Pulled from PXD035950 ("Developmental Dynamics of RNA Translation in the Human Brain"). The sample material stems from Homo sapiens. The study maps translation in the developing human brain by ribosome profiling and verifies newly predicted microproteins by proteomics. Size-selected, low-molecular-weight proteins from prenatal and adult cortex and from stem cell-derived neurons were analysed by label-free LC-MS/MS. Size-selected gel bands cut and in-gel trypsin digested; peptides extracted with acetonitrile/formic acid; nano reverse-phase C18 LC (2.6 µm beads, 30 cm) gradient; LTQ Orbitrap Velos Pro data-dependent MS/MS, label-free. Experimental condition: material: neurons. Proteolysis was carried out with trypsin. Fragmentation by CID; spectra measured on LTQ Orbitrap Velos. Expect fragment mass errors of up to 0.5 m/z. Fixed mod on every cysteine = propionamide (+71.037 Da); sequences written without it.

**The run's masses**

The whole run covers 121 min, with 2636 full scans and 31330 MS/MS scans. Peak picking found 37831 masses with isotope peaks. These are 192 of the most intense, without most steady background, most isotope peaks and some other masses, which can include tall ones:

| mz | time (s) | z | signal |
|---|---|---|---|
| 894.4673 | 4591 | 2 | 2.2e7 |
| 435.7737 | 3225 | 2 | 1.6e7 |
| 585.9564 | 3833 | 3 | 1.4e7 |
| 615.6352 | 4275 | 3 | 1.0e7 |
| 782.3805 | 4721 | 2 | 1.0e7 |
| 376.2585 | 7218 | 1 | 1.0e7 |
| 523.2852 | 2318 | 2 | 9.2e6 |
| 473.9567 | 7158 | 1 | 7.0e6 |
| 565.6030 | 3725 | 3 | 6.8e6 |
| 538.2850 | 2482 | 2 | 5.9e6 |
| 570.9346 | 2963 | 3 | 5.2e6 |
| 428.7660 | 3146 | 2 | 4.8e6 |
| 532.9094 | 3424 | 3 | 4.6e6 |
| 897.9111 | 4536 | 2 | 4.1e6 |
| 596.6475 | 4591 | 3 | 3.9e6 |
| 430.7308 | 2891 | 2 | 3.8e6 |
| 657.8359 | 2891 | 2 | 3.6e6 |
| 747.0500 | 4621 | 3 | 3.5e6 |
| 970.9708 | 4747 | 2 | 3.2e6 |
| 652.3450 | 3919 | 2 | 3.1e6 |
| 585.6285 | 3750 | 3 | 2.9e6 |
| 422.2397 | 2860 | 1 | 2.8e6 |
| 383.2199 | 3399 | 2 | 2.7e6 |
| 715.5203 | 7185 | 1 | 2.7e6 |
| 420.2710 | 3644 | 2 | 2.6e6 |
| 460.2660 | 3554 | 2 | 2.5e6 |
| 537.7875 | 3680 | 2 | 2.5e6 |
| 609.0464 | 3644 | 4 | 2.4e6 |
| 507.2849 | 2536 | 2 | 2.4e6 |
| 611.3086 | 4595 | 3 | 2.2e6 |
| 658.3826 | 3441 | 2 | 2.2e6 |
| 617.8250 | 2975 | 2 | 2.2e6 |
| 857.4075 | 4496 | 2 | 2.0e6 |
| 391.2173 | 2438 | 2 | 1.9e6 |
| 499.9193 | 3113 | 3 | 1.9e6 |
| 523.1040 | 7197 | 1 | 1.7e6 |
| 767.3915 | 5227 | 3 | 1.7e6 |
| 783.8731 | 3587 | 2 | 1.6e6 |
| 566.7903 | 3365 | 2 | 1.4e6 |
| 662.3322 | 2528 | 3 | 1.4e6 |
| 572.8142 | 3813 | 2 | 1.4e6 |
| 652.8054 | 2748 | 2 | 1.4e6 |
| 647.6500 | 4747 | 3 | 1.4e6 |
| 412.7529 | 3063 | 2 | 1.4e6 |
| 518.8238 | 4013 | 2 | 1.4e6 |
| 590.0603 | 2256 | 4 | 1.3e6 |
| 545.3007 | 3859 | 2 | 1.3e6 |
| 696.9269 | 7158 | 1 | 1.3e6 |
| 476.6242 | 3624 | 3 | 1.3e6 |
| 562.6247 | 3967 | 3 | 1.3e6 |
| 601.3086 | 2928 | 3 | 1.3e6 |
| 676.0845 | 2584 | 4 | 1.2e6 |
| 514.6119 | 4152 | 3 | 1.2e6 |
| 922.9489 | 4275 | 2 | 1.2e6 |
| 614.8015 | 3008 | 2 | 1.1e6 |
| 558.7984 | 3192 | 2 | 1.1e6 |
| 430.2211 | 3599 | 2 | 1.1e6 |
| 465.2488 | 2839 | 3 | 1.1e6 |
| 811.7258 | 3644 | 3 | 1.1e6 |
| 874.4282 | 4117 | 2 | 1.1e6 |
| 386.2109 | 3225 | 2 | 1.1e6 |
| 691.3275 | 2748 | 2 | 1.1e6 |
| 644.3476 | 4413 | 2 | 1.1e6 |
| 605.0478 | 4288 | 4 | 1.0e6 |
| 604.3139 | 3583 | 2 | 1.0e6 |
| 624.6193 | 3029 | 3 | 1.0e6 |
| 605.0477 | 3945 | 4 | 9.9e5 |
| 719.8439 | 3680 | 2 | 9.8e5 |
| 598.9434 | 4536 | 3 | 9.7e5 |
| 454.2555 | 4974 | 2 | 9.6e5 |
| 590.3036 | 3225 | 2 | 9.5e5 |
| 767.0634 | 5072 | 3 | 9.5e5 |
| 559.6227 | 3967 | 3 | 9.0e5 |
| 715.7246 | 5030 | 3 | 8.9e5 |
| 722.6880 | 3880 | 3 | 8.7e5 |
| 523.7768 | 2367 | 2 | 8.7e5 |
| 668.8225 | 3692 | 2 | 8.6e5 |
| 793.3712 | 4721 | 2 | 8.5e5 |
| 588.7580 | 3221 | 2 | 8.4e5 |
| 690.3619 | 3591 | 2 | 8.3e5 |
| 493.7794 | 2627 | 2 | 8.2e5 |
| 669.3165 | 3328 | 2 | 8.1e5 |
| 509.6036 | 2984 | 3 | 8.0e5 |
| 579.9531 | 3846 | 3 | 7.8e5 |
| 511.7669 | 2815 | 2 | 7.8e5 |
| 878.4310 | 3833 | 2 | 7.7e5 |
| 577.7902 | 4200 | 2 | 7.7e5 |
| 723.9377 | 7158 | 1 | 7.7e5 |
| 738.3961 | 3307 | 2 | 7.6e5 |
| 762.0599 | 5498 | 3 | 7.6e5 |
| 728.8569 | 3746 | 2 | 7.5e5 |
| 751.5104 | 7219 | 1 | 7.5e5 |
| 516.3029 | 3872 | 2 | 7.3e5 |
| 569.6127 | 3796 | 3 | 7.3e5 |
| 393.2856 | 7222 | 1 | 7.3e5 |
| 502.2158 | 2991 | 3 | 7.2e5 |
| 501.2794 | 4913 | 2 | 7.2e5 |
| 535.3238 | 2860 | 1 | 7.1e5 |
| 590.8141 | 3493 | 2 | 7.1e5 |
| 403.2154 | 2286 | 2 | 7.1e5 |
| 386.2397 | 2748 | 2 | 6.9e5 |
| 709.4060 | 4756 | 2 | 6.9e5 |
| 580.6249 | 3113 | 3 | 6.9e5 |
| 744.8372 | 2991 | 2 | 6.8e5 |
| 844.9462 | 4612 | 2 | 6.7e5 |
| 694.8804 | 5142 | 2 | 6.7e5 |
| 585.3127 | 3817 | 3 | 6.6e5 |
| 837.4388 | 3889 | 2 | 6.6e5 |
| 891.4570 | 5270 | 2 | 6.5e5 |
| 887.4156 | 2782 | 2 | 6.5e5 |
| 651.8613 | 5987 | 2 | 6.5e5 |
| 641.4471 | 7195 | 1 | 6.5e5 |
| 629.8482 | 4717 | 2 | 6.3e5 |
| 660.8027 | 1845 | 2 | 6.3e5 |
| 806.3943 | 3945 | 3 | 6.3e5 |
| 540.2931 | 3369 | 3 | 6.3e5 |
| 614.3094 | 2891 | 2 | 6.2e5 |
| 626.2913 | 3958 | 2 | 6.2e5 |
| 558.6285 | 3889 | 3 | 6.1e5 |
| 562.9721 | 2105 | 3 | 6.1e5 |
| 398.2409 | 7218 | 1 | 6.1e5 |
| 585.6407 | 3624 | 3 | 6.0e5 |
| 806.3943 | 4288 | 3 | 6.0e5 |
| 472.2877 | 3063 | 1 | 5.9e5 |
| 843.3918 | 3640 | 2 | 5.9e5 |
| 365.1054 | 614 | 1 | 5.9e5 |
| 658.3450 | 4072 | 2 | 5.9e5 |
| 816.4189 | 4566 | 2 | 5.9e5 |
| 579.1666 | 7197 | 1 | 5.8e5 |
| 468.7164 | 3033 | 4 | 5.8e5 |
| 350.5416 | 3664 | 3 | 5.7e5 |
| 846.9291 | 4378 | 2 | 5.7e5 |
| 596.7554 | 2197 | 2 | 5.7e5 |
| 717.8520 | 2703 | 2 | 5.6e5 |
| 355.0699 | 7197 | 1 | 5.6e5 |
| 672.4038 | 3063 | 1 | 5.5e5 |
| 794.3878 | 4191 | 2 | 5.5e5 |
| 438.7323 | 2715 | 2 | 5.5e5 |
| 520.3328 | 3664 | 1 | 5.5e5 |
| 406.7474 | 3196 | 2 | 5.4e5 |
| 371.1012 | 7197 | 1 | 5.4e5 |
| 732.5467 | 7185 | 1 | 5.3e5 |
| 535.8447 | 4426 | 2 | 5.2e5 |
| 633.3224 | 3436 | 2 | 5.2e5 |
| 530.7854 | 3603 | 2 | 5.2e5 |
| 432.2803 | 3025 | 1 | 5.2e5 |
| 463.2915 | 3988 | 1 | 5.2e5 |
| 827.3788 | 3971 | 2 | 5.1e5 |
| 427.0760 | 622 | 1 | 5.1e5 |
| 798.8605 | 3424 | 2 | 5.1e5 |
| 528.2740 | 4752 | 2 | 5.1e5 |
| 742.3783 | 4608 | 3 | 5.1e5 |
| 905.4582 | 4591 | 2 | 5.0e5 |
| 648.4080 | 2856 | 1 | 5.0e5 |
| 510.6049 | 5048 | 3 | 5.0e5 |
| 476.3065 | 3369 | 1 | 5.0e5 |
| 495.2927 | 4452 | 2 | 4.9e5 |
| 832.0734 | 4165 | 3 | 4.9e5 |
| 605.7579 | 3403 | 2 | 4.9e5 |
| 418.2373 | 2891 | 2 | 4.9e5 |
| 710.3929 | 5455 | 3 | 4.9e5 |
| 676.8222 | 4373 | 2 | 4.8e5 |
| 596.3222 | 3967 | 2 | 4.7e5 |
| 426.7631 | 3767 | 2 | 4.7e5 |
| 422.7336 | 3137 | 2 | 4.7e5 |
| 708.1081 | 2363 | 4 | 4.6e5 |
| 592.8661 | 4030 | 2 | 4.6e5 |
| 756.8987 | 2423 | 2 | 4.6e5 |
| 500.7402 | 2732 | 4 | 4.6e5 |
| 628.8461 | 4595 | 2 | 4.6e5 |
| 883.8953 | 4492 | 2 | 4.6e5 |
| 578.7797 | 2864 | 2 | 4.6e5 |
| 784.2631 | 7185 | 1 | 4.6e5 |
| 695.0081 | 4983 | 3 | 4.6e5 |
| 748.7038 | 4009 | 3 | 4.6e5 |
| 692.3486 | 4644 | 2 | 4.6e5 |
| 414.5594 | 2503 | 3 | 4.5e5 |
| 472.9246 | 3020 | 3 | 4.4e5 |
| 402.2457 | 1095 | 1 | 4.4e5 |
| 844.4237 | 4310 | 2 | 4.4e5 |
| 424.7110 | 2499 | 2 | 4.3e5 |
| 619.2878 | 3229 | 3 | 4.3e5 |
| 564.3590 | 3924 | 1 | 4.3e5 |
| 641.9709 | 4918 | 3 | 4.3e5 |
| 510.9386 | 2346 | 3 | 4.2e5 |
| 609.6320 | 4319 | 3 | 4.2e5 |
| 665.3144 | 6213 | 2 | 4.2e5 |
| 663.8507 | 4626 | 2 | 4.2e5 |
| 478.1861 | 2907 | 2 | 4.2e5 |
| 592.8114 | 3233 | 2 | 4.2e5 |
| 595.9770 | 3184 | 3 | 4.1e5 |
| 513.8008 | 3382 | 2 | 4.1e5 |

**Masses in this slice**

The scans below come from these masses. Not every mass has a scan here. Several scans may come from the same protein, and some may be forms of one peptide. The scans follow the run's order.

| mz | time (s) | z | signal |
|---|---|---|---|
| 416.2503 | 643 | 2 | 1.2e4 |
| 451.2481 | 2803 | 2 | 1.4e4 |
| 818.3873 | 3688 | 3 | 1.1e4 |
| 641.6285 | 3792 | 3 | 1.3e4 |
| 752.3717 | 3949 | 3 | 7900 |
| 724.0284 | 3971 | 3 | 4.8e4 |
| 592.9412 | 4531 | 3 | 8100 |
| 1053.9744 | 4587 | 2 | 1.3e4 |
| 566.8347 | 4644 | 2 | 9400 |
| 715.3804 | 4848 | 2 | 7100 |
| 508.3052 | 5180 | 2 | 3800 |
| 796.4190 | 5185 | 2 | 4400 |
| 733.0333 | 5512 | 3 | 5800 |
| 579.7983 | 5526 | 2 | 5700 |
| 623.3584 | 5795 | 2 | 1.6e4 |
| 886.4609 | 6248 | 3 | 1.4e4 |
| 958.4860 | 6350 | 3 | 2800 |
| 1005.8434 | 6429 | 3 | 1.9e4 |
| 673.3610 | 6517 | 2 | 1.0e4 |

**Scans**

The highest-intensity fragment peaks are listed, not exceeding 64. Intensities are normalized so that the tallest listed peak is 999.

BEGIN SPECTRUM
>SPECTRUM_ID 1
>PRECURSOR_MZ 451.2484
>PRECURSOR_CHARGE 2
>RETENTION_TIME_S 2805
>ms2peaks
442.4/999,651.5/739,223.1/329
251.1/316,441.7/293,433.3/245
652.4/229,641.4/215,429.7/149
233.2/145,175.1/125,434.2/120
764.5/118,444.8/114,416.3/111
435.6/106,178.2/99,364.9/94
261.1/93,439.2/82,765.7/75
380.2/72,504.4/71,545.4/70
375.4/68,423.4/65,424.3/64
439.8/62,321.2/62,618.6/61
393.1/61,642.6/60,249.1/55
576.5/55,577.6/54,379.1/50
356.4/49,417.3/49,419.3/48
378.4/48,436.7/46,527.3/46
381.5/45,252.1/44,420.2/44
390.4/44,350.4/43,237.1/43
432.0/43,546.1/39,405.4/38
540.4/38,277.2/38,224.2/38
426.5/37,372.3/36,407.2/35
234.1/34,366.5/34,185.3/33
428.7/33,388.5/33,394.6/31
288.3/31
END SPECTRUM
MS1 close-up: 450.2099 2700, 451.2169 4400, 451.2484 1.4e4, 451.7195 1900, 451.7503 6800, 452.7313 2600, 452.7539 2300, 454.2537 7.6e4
Putative peptide: HIFEISR 99%
Source protein: Astrocytic phosphoprotein PEA-15 (PEA15, Q15121)
What each peak is: y1 = 175.1; y3 = 375.4; y4 = 504.4; y5 = 651.5; y6 = 764.5; b2 = 251.1; b4 = 527.3; b2-18 = 233.2; a2 = 223.1; parent-18^2 = 442.4; y5 13C = 652.4; y6 13C = 765.7

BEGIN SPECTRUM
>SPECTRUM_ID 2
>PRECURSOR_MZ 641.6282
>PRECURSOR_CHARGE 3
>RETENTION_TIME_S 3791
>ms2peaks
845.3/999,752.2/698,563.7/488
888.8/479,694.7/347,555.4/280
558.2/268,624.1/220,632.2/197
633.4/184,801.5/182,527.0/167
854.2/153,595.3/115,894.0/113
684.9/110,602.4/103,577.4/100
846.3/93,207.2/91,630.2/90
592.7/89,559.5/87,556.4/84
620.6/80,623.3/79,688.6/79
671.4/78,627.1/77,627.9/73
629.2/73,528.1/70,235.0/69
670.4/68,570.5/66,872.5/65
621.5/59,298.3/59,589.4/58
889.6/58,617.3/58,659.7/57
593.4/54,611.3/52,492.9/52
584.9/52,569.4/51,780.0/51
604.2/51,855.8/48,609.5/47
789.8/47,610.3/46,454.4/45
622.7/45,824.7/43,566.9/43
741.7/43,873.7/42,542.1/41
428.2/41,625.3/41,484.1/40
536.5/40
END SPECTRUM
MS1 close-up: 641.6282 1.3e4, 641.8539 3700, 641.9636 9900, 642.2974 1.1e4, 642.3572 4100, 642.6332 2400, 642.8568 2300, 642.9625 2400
Putative peptide: FSWDNCDEGKDPAVIR 99%
Source protein: Ganglioside GM2 activator (GM2A, P17900)
What each peak is: y5 = 555.4; y6 = 670.4; y9^2 = 492.9; y12^2 = 694.7; y13^2 = 752.2; y14^2 = 845.3; y15^2 = 888.8; y15^3 = 592.7; b2 = 235.0; b11^2 = 684.9; b5-18 = 632.2; a2 = 207.2; y5 13C = 556.4

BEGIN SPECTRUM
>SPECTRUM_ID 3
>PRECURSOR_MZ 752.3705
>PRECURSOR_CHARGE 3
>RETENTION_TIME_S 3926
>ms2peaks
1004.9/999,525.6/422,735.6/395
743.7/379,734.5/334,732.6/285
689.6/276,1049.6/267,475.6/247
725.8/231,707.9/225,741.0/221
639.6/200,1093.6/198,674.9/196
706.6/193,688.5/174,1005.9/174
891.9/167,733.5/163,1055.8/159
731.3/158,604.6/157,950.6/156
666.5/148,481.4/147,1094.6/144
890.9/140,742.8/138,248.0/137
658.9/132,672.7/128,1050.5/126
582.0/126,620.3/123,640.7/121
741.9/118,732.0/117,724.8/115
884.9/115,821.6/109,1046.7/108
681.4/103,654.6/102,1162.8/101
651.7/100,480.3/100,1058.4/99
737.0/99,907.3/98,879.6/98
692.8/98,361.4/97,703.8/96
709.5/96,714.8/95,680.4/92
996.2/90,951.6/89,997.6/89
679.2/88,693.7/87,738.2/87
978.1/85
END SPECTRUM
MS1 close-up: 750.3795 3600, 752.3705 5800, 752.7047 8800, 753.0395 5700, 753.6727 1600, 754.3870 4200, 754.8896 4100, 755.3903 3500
Putative peptide: HVQNQVDEVIDVM[+15.9949]QENITK 99%
Source protein: Vesicle-associated membrane protein 4 (VAMP4, O75379)
What each peak is: y3 = 361.4; y4 = 475.6; y5 = 604.6; y6 = 732.6; y7 = 879.6; y9 = 1093.6; b6 = 706.6; b7 = 821.6; b8 = 950.6; b9 = 1049.6; b9^2 = 525.6; b10 = 1162.8; b10^2 = 582.0; b11^2 = 639.6; b17^2 = 1004.9; y6 13C = 733.5; b8 13C = 951.6; b9 13C = 1050.5; y9 13C = 1094.6

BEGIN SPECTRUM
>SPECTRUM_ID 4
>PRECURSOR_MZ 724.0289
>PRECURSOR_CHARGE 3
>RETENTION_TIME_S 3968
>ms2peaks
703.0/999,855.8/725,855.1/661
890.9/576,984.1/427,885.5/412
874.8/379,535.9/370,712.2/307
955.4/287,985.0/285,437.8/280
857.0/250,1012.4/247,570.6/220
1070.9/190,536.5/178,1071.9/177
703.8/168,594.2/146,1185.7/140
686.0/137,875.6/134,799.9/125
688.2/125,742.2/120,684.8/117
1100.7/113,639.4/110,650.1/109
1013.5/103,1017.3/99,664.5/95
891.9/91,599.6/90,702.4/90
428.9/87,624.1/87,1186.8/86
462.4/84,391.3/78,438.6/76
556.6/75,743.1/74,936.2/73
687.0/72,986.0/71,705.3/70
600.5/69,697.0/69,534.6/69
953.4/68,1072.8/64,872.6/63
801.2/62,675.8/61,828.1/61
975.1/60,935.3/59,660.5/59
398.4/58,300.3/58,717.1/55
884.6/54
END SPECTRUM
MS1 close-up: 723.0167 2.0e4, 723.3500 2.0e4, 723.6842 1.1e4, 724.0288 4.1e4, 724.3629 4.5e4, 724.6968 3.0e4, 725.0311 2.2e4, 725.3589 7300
Putative peptide: M[+15.9949]GGEAPELALDPVPQDASTKK 99%
Source protein: Apoptosis regulator BAX (BAX, Q07812)
What each peak is: y5 = 534.6; y8 = 874.8; y8^2 = 437.8; y10 = 1070.9; y10^2 = 535.9; y11 = 1185.7; y12^2 = 650.1; y14^2 = 742.2; y16^2 = 855.1; y16^3 = 570.6; y17^2 = 890.9; b4 = 391.3; b5 = 462.4; b7 = 688.2; b8 = 801.2; b9 = 872.6; b11 = 1100.7; b12^2 = 599.6; y20^2 or b20^2 = 1012.4; y8 13C = 875.6; y11 13C = 1186.8

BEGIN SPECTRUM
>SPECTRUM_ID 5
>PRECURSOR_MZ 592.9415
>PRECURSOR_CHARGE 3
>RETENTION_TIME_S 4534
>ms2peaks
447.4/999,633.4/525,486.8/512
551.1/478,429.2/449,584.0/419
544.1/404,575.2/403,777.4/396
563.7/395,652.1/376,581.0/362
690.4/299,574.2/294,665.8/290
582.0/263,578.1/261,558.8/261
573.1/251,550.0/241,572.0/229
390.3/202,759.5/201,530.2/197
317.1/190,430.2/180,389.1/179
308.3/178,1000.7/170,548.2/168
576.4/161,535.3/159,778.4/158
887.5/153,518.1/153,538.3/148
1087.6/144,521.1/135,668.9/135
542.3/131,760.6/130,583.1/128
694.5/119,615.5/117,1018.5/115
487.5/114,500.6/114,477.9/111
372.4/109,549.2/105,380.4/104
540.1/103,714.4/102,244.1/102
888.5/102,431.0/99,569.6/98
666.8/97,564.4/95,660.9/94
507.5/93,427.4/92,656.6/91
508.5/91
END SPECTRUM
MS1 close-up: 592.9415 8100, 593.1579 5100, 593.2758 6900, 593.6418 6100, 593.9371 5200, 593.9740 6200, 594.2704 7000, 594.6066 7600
Putative peptide: unknown

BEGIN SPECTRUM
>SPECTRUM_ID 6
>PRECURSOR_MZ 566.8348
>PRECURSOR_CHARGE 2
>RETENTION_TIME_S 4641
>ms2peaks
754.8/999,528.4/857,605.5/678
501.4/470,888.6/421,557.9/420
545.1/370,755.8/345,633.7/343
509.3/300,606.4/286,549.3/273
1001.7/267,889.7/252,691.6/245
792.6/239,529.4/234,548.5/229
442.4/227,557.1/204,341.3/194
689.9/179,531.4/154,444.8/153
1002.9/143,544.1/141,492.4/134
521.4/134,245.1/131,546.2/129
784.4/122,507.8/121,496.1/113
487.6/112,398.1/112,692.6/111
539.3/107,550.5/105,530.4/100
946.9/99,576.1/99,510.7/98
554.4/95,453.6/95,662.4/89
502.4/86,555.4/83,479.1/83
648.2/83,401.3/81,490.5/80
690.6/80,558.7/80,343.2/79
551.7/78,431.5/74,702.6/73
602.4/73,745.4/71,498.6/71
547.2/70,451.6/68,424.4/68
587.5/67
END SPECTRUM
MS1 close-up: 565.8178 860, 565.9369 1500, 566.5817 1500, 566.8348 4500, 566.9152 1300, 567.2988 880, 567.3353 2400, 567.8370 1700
Putative peptide: KIVTYPGELL 99%
Source protein: Costars family protein ABRACL (ABRACL, Q9P1F3)
What each peak is: y2 = 245.1; y4 = 431.5; y5 = 528.4; y6 = 691.6; y7 = 792.6; b3 = 341.3; b4 = 442.4; b5 = 605.5; b6 = 702.6; b8 = 888.6; b9 = 1001.7; b9^2 = 501.4; b4-18 = 424.4; b5-18 = 587.5; parent-18^2 = 557.9; y5 13C = 529.4; b5 13C = 606.4; y6 13C = 692.6; b8 13C = 889.7; b9 13C = 1002.9

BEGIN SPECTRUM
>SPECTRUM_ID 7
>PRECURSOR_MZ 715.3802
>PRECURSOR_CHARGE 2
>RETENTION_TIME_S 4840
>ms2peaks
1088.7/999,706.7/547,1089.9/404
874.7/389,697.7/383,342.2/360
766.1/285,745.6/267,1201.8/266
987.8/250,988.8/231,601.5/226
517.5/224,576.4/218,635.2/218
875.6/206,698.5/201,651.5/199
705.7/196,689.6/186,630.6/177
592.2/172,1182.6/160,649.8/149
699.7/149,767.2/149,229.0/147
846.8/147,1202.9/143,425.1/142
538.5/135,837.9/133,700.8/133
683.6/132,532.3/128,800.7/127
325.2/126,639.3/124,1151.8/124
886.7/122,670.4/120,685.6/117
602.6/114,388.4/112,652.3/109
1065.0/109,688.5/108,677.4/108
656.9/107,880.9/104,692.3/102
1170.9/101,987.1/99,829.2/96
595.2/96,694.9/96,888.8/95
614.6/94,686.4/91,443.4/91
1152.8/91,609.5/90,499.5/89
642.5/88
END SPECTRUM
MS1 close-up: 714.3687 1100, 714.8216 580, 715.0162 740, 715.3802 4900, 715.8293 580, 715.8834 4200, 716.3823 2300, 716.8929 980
Putative peptide: NNITLEDLEQLK 99%
Source protein: Astrocytic phosphoprotein PEA-15 (PEA15, Q15121)
What each peak is: y3 = 388.4; y4 = 517.5; y5 = 630.6; y6 = 745.6; y7 = 874.7; y8 = 987.8; y9 = 1088.7; y10 = 1201.8; b3 = 342.2; b4 = 443.4; b6 = 685.6; b7 = 800.7; b10 = 1170.9; y4-18 = 499.5; b3-17 = 325.2; b5-18 = 538.5; parent-18^2 = 706.7; y7 13C = 875.6; y10 13C = 1202.9

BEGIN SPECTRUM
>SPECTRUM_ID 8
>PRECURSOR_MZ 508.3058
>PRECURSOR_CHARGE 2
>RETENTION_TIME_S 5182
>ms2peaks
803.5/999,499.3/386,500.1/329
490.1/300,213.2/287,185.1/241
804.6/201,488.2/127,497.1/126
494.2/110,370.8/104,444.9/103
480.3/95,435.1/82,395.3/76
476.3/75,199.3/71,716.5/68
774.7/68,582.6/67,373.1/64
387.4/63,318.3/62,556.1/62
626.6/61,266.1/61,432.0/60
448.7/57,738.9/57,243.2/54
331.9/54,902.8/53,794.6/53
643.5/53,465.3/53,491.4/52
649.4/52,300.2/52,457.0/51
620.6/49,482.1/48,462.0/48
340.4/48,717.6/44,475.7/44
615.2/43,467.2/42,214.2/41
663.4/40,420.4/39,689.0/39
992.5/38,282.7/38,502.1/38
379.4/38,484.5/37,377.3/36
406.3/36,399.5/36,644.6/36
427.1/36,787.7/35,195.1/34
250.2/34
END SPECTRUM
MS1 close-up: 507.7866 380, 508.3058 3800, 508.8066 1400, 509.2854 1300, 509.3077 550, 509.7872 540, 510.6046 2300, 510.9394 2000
Putative peptide: LVSVEDLLK 99%
Source protein: Mitochondrial fission 1 protein (FIS1, Q9Y3D6)
What each peak is: y4 = 488.2; y6 = 716.5; y7 = 803.5; b2 = 213.2; b6 = 643.5; y2-17 = 243.2; a2 = 185.1; parent-18^2 = 499.3; y7 13C = 804.6

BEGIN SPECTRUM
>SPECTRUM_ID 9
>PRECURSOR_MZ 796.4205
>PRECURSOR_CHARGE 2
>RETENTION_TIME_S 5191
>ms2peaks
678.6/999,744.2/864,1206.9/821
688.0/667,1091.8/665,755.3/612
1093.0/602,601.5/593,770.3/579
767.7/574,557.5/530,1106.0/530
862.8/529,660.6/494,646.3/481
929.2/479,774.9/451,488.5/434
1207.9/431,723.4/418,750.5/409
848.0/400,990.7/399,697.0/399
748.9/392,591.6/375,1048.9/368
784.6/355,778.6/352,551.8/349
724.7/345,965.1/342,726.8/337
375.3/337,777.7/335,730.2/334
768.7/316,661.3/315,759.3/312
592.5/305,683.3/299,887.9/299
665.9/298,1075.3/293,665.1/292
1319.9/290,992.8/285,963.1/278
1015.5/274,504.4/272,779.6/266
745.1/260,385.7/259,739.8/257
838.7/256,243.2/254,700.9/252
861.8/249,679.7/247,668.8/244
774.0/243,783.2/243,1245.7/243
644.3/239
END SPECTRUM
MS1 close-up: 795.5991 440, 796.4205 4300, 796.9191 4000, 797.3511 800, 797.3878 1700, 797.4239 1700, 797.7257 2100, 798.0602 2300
Putative peptide: SGVGQDGSLLSSPFLK 80%; LEEDPVTKERTFK 10%
Another sequence also explains some of the peaks.
Source protein: SLC35A4 upstream open reading frame protein (SLC35A4, L0R6Q1), if the peptide is right
What each peak is, assuming the first: y4 = 504.4; y5 = 591.6; y6 = 678.6; y10 = 1048.9; y14^2 = 724.7; b7 = 601.5; y2-17 = 243.2; y6 13C = 679.7

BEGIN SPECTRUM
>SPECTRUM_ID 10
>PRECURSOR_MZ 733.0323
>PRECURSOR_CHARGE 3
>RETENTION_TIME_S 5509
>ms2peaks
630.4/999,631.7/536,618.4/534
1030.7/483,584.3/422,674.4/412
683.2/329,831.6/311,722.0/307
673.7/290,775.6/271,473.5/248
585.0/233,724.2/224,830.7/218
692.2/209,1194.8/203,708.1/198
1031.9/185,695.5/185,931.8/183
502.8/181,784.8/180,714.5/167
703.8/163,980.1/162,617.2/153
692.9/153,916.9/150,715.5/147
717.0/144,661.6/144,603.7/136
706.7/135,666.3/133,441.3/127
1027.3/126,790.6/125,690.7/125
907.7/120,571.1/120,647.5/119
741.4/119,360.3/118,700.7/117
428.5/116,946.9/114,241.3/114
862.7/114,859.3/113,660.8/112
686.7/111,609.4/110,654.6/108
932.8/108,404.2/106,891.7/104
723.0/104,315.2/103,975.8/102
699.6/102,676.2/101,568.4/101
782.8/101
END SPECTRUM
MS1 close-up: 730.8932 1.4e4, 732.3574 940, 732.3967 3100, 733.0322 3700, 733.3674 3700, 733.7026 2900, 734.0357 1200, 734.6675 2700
Putative peptide: FAQEALGDVVYCSLPEVGTK 80%; another sequence or form 20%
Source protein: Glycine cleavage system H protein, mitochondrial (GCSH, P23434), if the peptide is right
What each peak is: y6 = 630.4; y8 = 830.7; y10^2 = 584.3; b10 = 1030.7; b14^2 = 784.8; b18^2 = 975.8; b7-18 = 699.6; b10 13C = 1031.9

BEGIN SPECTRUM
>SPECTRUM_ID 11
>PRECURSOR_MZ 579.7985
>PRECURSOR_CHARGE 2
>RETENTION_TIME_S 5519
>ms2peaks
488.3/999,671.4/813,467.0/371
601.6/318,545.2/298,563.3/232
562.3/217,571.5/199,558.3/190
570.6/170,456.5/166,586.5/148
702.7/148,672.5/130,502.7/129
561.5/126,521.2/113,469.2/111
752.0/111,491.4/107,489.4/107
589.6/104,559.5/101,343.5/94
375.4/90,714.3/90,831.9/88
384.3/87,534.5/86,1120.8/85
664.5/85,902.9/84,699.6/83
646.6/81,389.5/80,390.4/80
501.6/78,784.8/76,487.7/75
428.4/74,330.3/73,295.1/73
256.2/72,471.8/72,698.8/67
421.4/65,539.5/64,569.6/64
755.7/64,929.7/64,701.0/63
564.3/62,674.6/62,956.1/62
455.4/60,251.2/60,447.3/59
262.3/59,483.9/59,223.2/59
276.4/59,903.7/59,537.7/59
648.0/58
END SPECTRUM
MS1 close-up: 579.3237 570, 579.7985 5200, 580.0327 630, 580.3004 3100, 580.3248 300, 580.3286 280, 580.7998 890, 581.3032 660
Putative peptide: DDVDIILLQD 95%
Source protein: Costars family protein ABRACL (ABRACL, Q9P1F3)
What each peak is: y2 = 262.3; y3 = 375.4; y4 = 488.3; y5 = 601.6; b3 = 330.3; b5 = 558.3; b6 = 671.4; y4 13C = 489.4; b6 13C = 672.5

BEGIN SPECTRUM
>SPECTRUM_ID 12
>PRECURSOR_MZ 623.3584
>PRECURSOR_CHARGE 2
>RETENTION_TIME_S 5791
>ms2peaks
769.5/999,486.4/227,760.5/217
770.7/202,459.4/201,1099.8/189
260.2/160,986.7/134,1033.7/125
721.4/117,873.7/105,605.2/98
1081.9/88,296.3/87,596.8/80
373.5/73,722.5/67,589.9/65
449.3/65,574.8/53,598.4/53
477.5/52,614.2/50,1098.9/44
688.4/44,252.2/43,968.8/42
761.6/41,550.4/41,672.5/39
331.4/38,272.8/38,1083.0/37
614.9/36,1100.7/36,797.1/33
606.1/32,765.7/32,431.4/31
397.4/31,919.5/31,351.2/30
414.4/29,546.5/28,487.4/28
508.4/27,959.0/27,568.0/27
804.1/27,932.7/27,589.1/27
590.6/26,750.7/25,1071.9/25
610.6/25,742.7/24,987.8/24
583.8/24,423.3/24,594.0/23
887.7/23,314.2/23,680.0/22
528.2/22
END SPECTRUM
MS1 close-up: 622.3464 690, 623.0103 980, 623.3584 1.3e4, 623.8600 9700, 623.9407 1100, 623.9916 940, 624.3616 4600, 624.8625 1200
Putative peptide: IVTYPGELLLQ 99%
Source protein: Costars family protein ABRACL (ABRACL, Q9P1F3)
What each peak is: y2 = 260.2; y3 = 373.5; y4 = 486.4; y6 = 672.5; y7 = 769.5; y8 = 932.7; y9 = 1033.7; b3 = 314.2; b4 = 477.5; b7 = 760.5; b8 = 873.7; b9 = 986.7; b10 = 1099.8; b3-18 = 296.3; b4-18 = 459.4; b9-18 = 968.8; b10-18 = 1081.9; a4 = 449.3; y4 13C = 487.4; b7 13C = 761.6; y7 13C = 770.7; b9 13C = 987.8; b10-18 13C = 1083.0; b10 13C = 1100.7

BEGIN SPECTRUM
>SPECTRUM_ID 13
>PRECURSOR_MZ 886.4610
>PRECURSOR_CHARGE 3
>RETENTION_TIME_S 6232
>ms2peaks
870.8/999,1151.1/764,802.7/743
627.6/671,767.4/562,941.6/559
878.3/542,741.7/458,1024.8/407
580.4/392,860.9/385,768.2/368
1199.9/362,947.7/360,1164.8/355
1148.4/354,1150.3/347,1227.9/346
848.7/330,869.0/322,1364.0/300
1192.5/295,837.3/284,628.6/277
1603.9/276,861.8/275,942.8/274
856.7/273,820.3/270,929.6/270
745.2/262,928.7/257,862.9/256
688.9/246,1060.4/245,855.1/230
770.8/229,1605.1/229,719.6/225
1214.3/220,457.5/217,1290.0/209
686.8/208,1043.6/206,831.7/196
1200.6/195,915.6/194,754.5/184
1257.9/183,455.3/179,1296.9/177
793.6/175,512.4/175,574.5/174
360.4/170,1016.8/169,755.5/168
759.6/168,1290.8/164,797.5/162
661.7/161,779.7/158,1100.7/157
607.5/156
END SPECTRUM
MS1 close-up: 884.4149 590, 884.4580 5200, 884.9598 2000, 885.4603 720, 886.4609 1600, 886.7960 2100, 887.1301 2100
Putative peptide: LYSPLSGEVTEINEALAENPGLVNK 90%
Source protein: Glycine cleavage system H protein, mitochondrial (GCSH, P23434)
What each peak is: y3 = 360.4; y6 = 627.6; y8 = 870.8; y9 = 941.6; y16^2 = 856.7; b5 = 574.5; b6 = 661.7; b12 = 1290.0; b14^2 = 767.4; b15 = 1603.9; b15^2 = 802.7; y5-18 = 512.4; b9-18 = 928.7; b15-18^2 = 793.6; y7 or y14^2 = 741.7; y6 13C = 628.6; y9 13C = 942.8; b12 13C = 1290.8

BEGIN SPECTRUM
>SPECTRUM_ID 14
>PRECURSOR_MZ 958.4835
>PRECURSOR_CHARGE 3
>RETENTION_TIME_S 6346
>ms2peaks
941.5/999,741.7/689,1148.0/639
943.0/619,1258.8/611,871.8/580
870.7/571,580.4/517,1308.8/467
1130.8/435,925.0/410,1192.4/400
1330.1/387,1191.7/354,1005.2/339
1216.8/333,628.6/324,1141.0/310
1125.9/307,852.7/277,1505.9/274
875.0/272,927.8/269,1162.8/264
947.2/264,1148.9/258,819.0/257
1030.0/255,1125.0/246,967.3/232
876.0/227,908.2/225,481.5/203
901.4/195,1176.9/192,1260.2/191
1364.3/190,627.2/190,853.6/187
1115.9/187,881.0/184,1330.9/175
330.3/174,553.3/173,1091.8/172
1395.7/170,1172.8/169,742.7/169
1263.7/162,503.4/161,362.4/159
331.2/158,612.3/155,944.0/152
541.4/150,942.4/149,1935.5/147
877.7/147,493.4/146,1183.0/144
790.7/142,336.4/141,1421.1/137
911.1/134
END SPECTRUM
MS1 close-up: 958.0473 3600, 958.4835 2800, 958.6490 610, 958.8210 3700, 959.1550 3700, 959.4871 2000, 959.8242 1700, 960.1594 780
Compared with scan 13, the neutral mass is about 216.07 Da heavier. The peaks in common include that scan's y8 and y9. Moved by the same mass, divided by the ion's charge: scan 13's b5 to 790.7 (b7 here), b6 to 877.7 (b8 here), b12 to 1505.9 (b14 here), b14^2 to 875.0 (b16^2 here).
Putative peptide: SELYSPLSGEVTEINEALAENPGLVNK 99%
Source protein: Glycine cleavage system H protein, mitochondrial (GCSH, P23434)
What each peak is: y7 = 741.7; y8 = 870.7; y9 = 941.5; y11 = 1125.9; y22^2 = 1148.0; b3 = 330.3; b4 = 493.4; b5 = 580.4; b7 = 790.7; b8 = 877.7; b11 = 1162.8; b12 = 1263.7; b14 = 1505.9; b16^2 = 875.0; b18^2 = 967.3; b22^2 = 1172.8; b26^2 = 1364.3; y8-18 = 852.7; b23-18^2 = 1192.4; y7 13C = 742.7; y8-18 13C = 853.6; y9 13C = 942.4

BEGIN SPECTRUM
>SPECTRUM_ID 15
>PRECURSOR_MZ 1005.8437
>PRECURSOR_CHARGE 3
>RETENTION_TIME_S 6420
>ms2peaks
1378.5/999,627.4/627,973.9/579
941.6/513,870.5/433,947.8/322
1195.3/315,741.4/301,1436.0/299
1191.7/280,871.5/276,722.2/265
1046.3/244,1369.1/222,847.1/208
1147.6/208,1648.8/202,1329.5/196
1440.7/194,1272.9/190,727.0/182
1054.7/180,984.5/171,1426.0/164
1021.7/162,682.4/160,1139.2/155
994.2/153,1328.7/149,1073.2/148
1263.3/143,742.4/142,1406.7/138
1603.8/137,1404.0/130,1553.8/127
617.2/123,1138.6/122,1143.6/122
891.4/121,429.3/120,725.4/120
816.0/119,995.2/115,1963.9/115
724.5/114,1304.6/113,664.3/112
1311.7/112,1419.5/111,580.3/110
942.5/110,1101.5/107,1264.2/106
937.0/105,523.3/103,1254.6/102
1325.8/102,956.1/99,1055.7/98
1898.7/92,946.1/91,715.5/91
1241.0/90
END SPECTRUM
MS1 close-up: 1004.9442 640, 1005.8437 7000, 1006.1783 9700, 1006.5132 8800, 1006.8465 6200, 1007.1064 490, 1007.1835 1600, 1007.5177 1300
Against scan 14, this peptide measures about 142.08 Da heavier. Recurring here: scan 14's y8, y9 and y22^2. Moved by the same mass, divided by the ion's charge: that scan's b11 to 1304.6 (b13 here), b16^2 to 946.1 (b18^2 here).
Putative peptide: AASELYSPLSGEVTEINEALAENPGLVNK 90%
Source protein: Glycine cleavage system H protein, mitochondrial (GCSH, P23434)
What each peak is: y6 = 627.4; y8 = 870.5; y9 = 941.6; y10 = 1054.7; y12 = 1254.6; y22^2 = 1147.6; y24^2 = 1272.9; y25^2 = 1329.5; b13 = 1304.6; b18^2 = 946.1; b23^2 = 1195.3; b26^2 = 1328.7; b27^2 = 1378.5; y7-17 = 724.5; b18-18^2 = 937.0; b25-18^2 = 1263.3; y7 or y14^2 = 741.4; y8 13C = 871.5; y9 13C = 942.5; y10 13C = 1055.7

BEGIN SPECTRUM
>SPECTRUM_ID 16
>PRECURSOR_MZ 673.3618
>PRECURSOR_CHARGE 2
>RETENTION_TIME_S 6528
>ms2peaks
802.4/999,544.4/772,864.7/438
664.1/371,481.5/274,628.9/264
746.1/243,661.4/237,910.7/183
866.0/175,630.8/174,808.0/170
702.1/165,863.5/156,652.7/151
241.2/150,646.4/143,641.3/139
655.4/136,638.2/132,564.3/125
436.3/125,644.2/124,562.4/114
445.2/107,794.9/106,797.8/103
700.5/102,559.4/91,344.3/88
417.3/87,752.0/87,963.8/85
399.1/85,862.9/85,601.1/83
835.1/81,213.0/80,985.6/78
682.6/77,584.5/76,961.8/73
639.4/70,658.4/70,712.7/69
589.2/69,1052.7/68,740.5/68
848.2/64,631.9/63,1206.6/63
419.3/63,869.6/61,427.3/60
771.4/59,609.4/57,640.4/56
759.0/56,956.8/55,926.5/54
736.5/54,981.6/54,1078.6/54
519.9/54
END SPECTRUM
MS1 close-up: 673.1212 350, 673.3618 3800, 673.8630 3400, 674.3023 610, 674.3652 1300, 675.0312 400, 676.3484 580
Putative peptide: EAPFVPVGIAGFAA 99%
Source protein: HIG1 domain family member 1A, mitochondrial (HIGD1A, Q9Y241)
What each peak is: y5 = 436.3; y9 = 802.4; b4 = 445.2; b5 = 544.4; b6 = 641.3; b7 = 740.5; b10 = 981.6; b4-18 = 427.3; a4 = 417.3; parent-18^2 = 664.1

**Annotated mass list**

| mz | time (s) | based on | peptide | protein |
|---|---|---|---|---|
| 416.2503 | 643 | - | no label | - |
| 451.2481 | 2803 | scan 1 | HIFEISR | PEA15 |
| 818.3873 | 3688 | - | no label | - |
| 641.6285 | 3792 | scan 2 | FSWDNCDEGKDPAVIR | GM2A |
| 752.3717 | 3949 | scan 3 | HVQNQVDEVIDVM[+15.9949]QENITK | VAMP4 |
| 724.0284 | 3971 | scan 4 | M[+15.9949]GGEAPELALDPVPQDASTKK | BAX |
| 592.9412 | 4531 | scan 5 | no label | - |
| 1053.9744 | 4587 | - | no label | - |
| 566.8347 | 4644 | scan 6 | KIVTYPGELL | ABRACL |
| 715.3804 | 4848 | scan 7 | NNITLEDLEQLK | PEA15 |
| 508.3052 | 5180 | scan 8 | LVSVEDLLK | FIS1 |
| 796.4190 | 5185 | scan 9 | SGVGQDGSLLSSPFLK (uncertain) | SLC35A4, if the peptide is right |
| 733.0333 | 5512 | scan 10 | FAQEALGDVVYCSLPEVGTK (uncertain) | GCSH, if the peptide is right |
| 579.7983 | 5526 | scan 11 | DDVDIILLQD | ABRACL |
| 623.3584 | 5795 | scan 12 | IVTYPGELLLQ | ABRACL |
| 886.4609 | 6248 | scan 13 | LYSPLSGEVTEINEALAENPGLVNK | GCSH |
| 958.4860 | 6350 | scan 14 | SELYSPLSGEVTEINEALAENPGLVNK | GCSH |
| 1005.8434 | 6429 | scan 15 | AASELYSPLSGEVTEINEALAENPGLVNK | GCSH |
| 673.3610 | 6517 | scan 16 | EAPFVPVGIAGFAA | HIGD1A |

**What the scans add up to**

- Scans 1 and 7: 2 peptides of Astrocytic phosphoprotein PEA-15 (PEA15, Q15121). These scans cover residues 13-24 and 65-71 of its 130 residues.
- Scans 6, 11 and 12: 3 peptides of Costars family protein ABRACL (ABRACL, Q9P1F3). These scans cover residues 57-68 and 72-81 of its 81 residues.
- Scans 13, 14 and 15: 3 peptides of Glycine cleavage system H protein, mitochondrial (GCSH, P23434). These scans cover residues 108-136 of its 173 residues. Scan 10 may belong here too.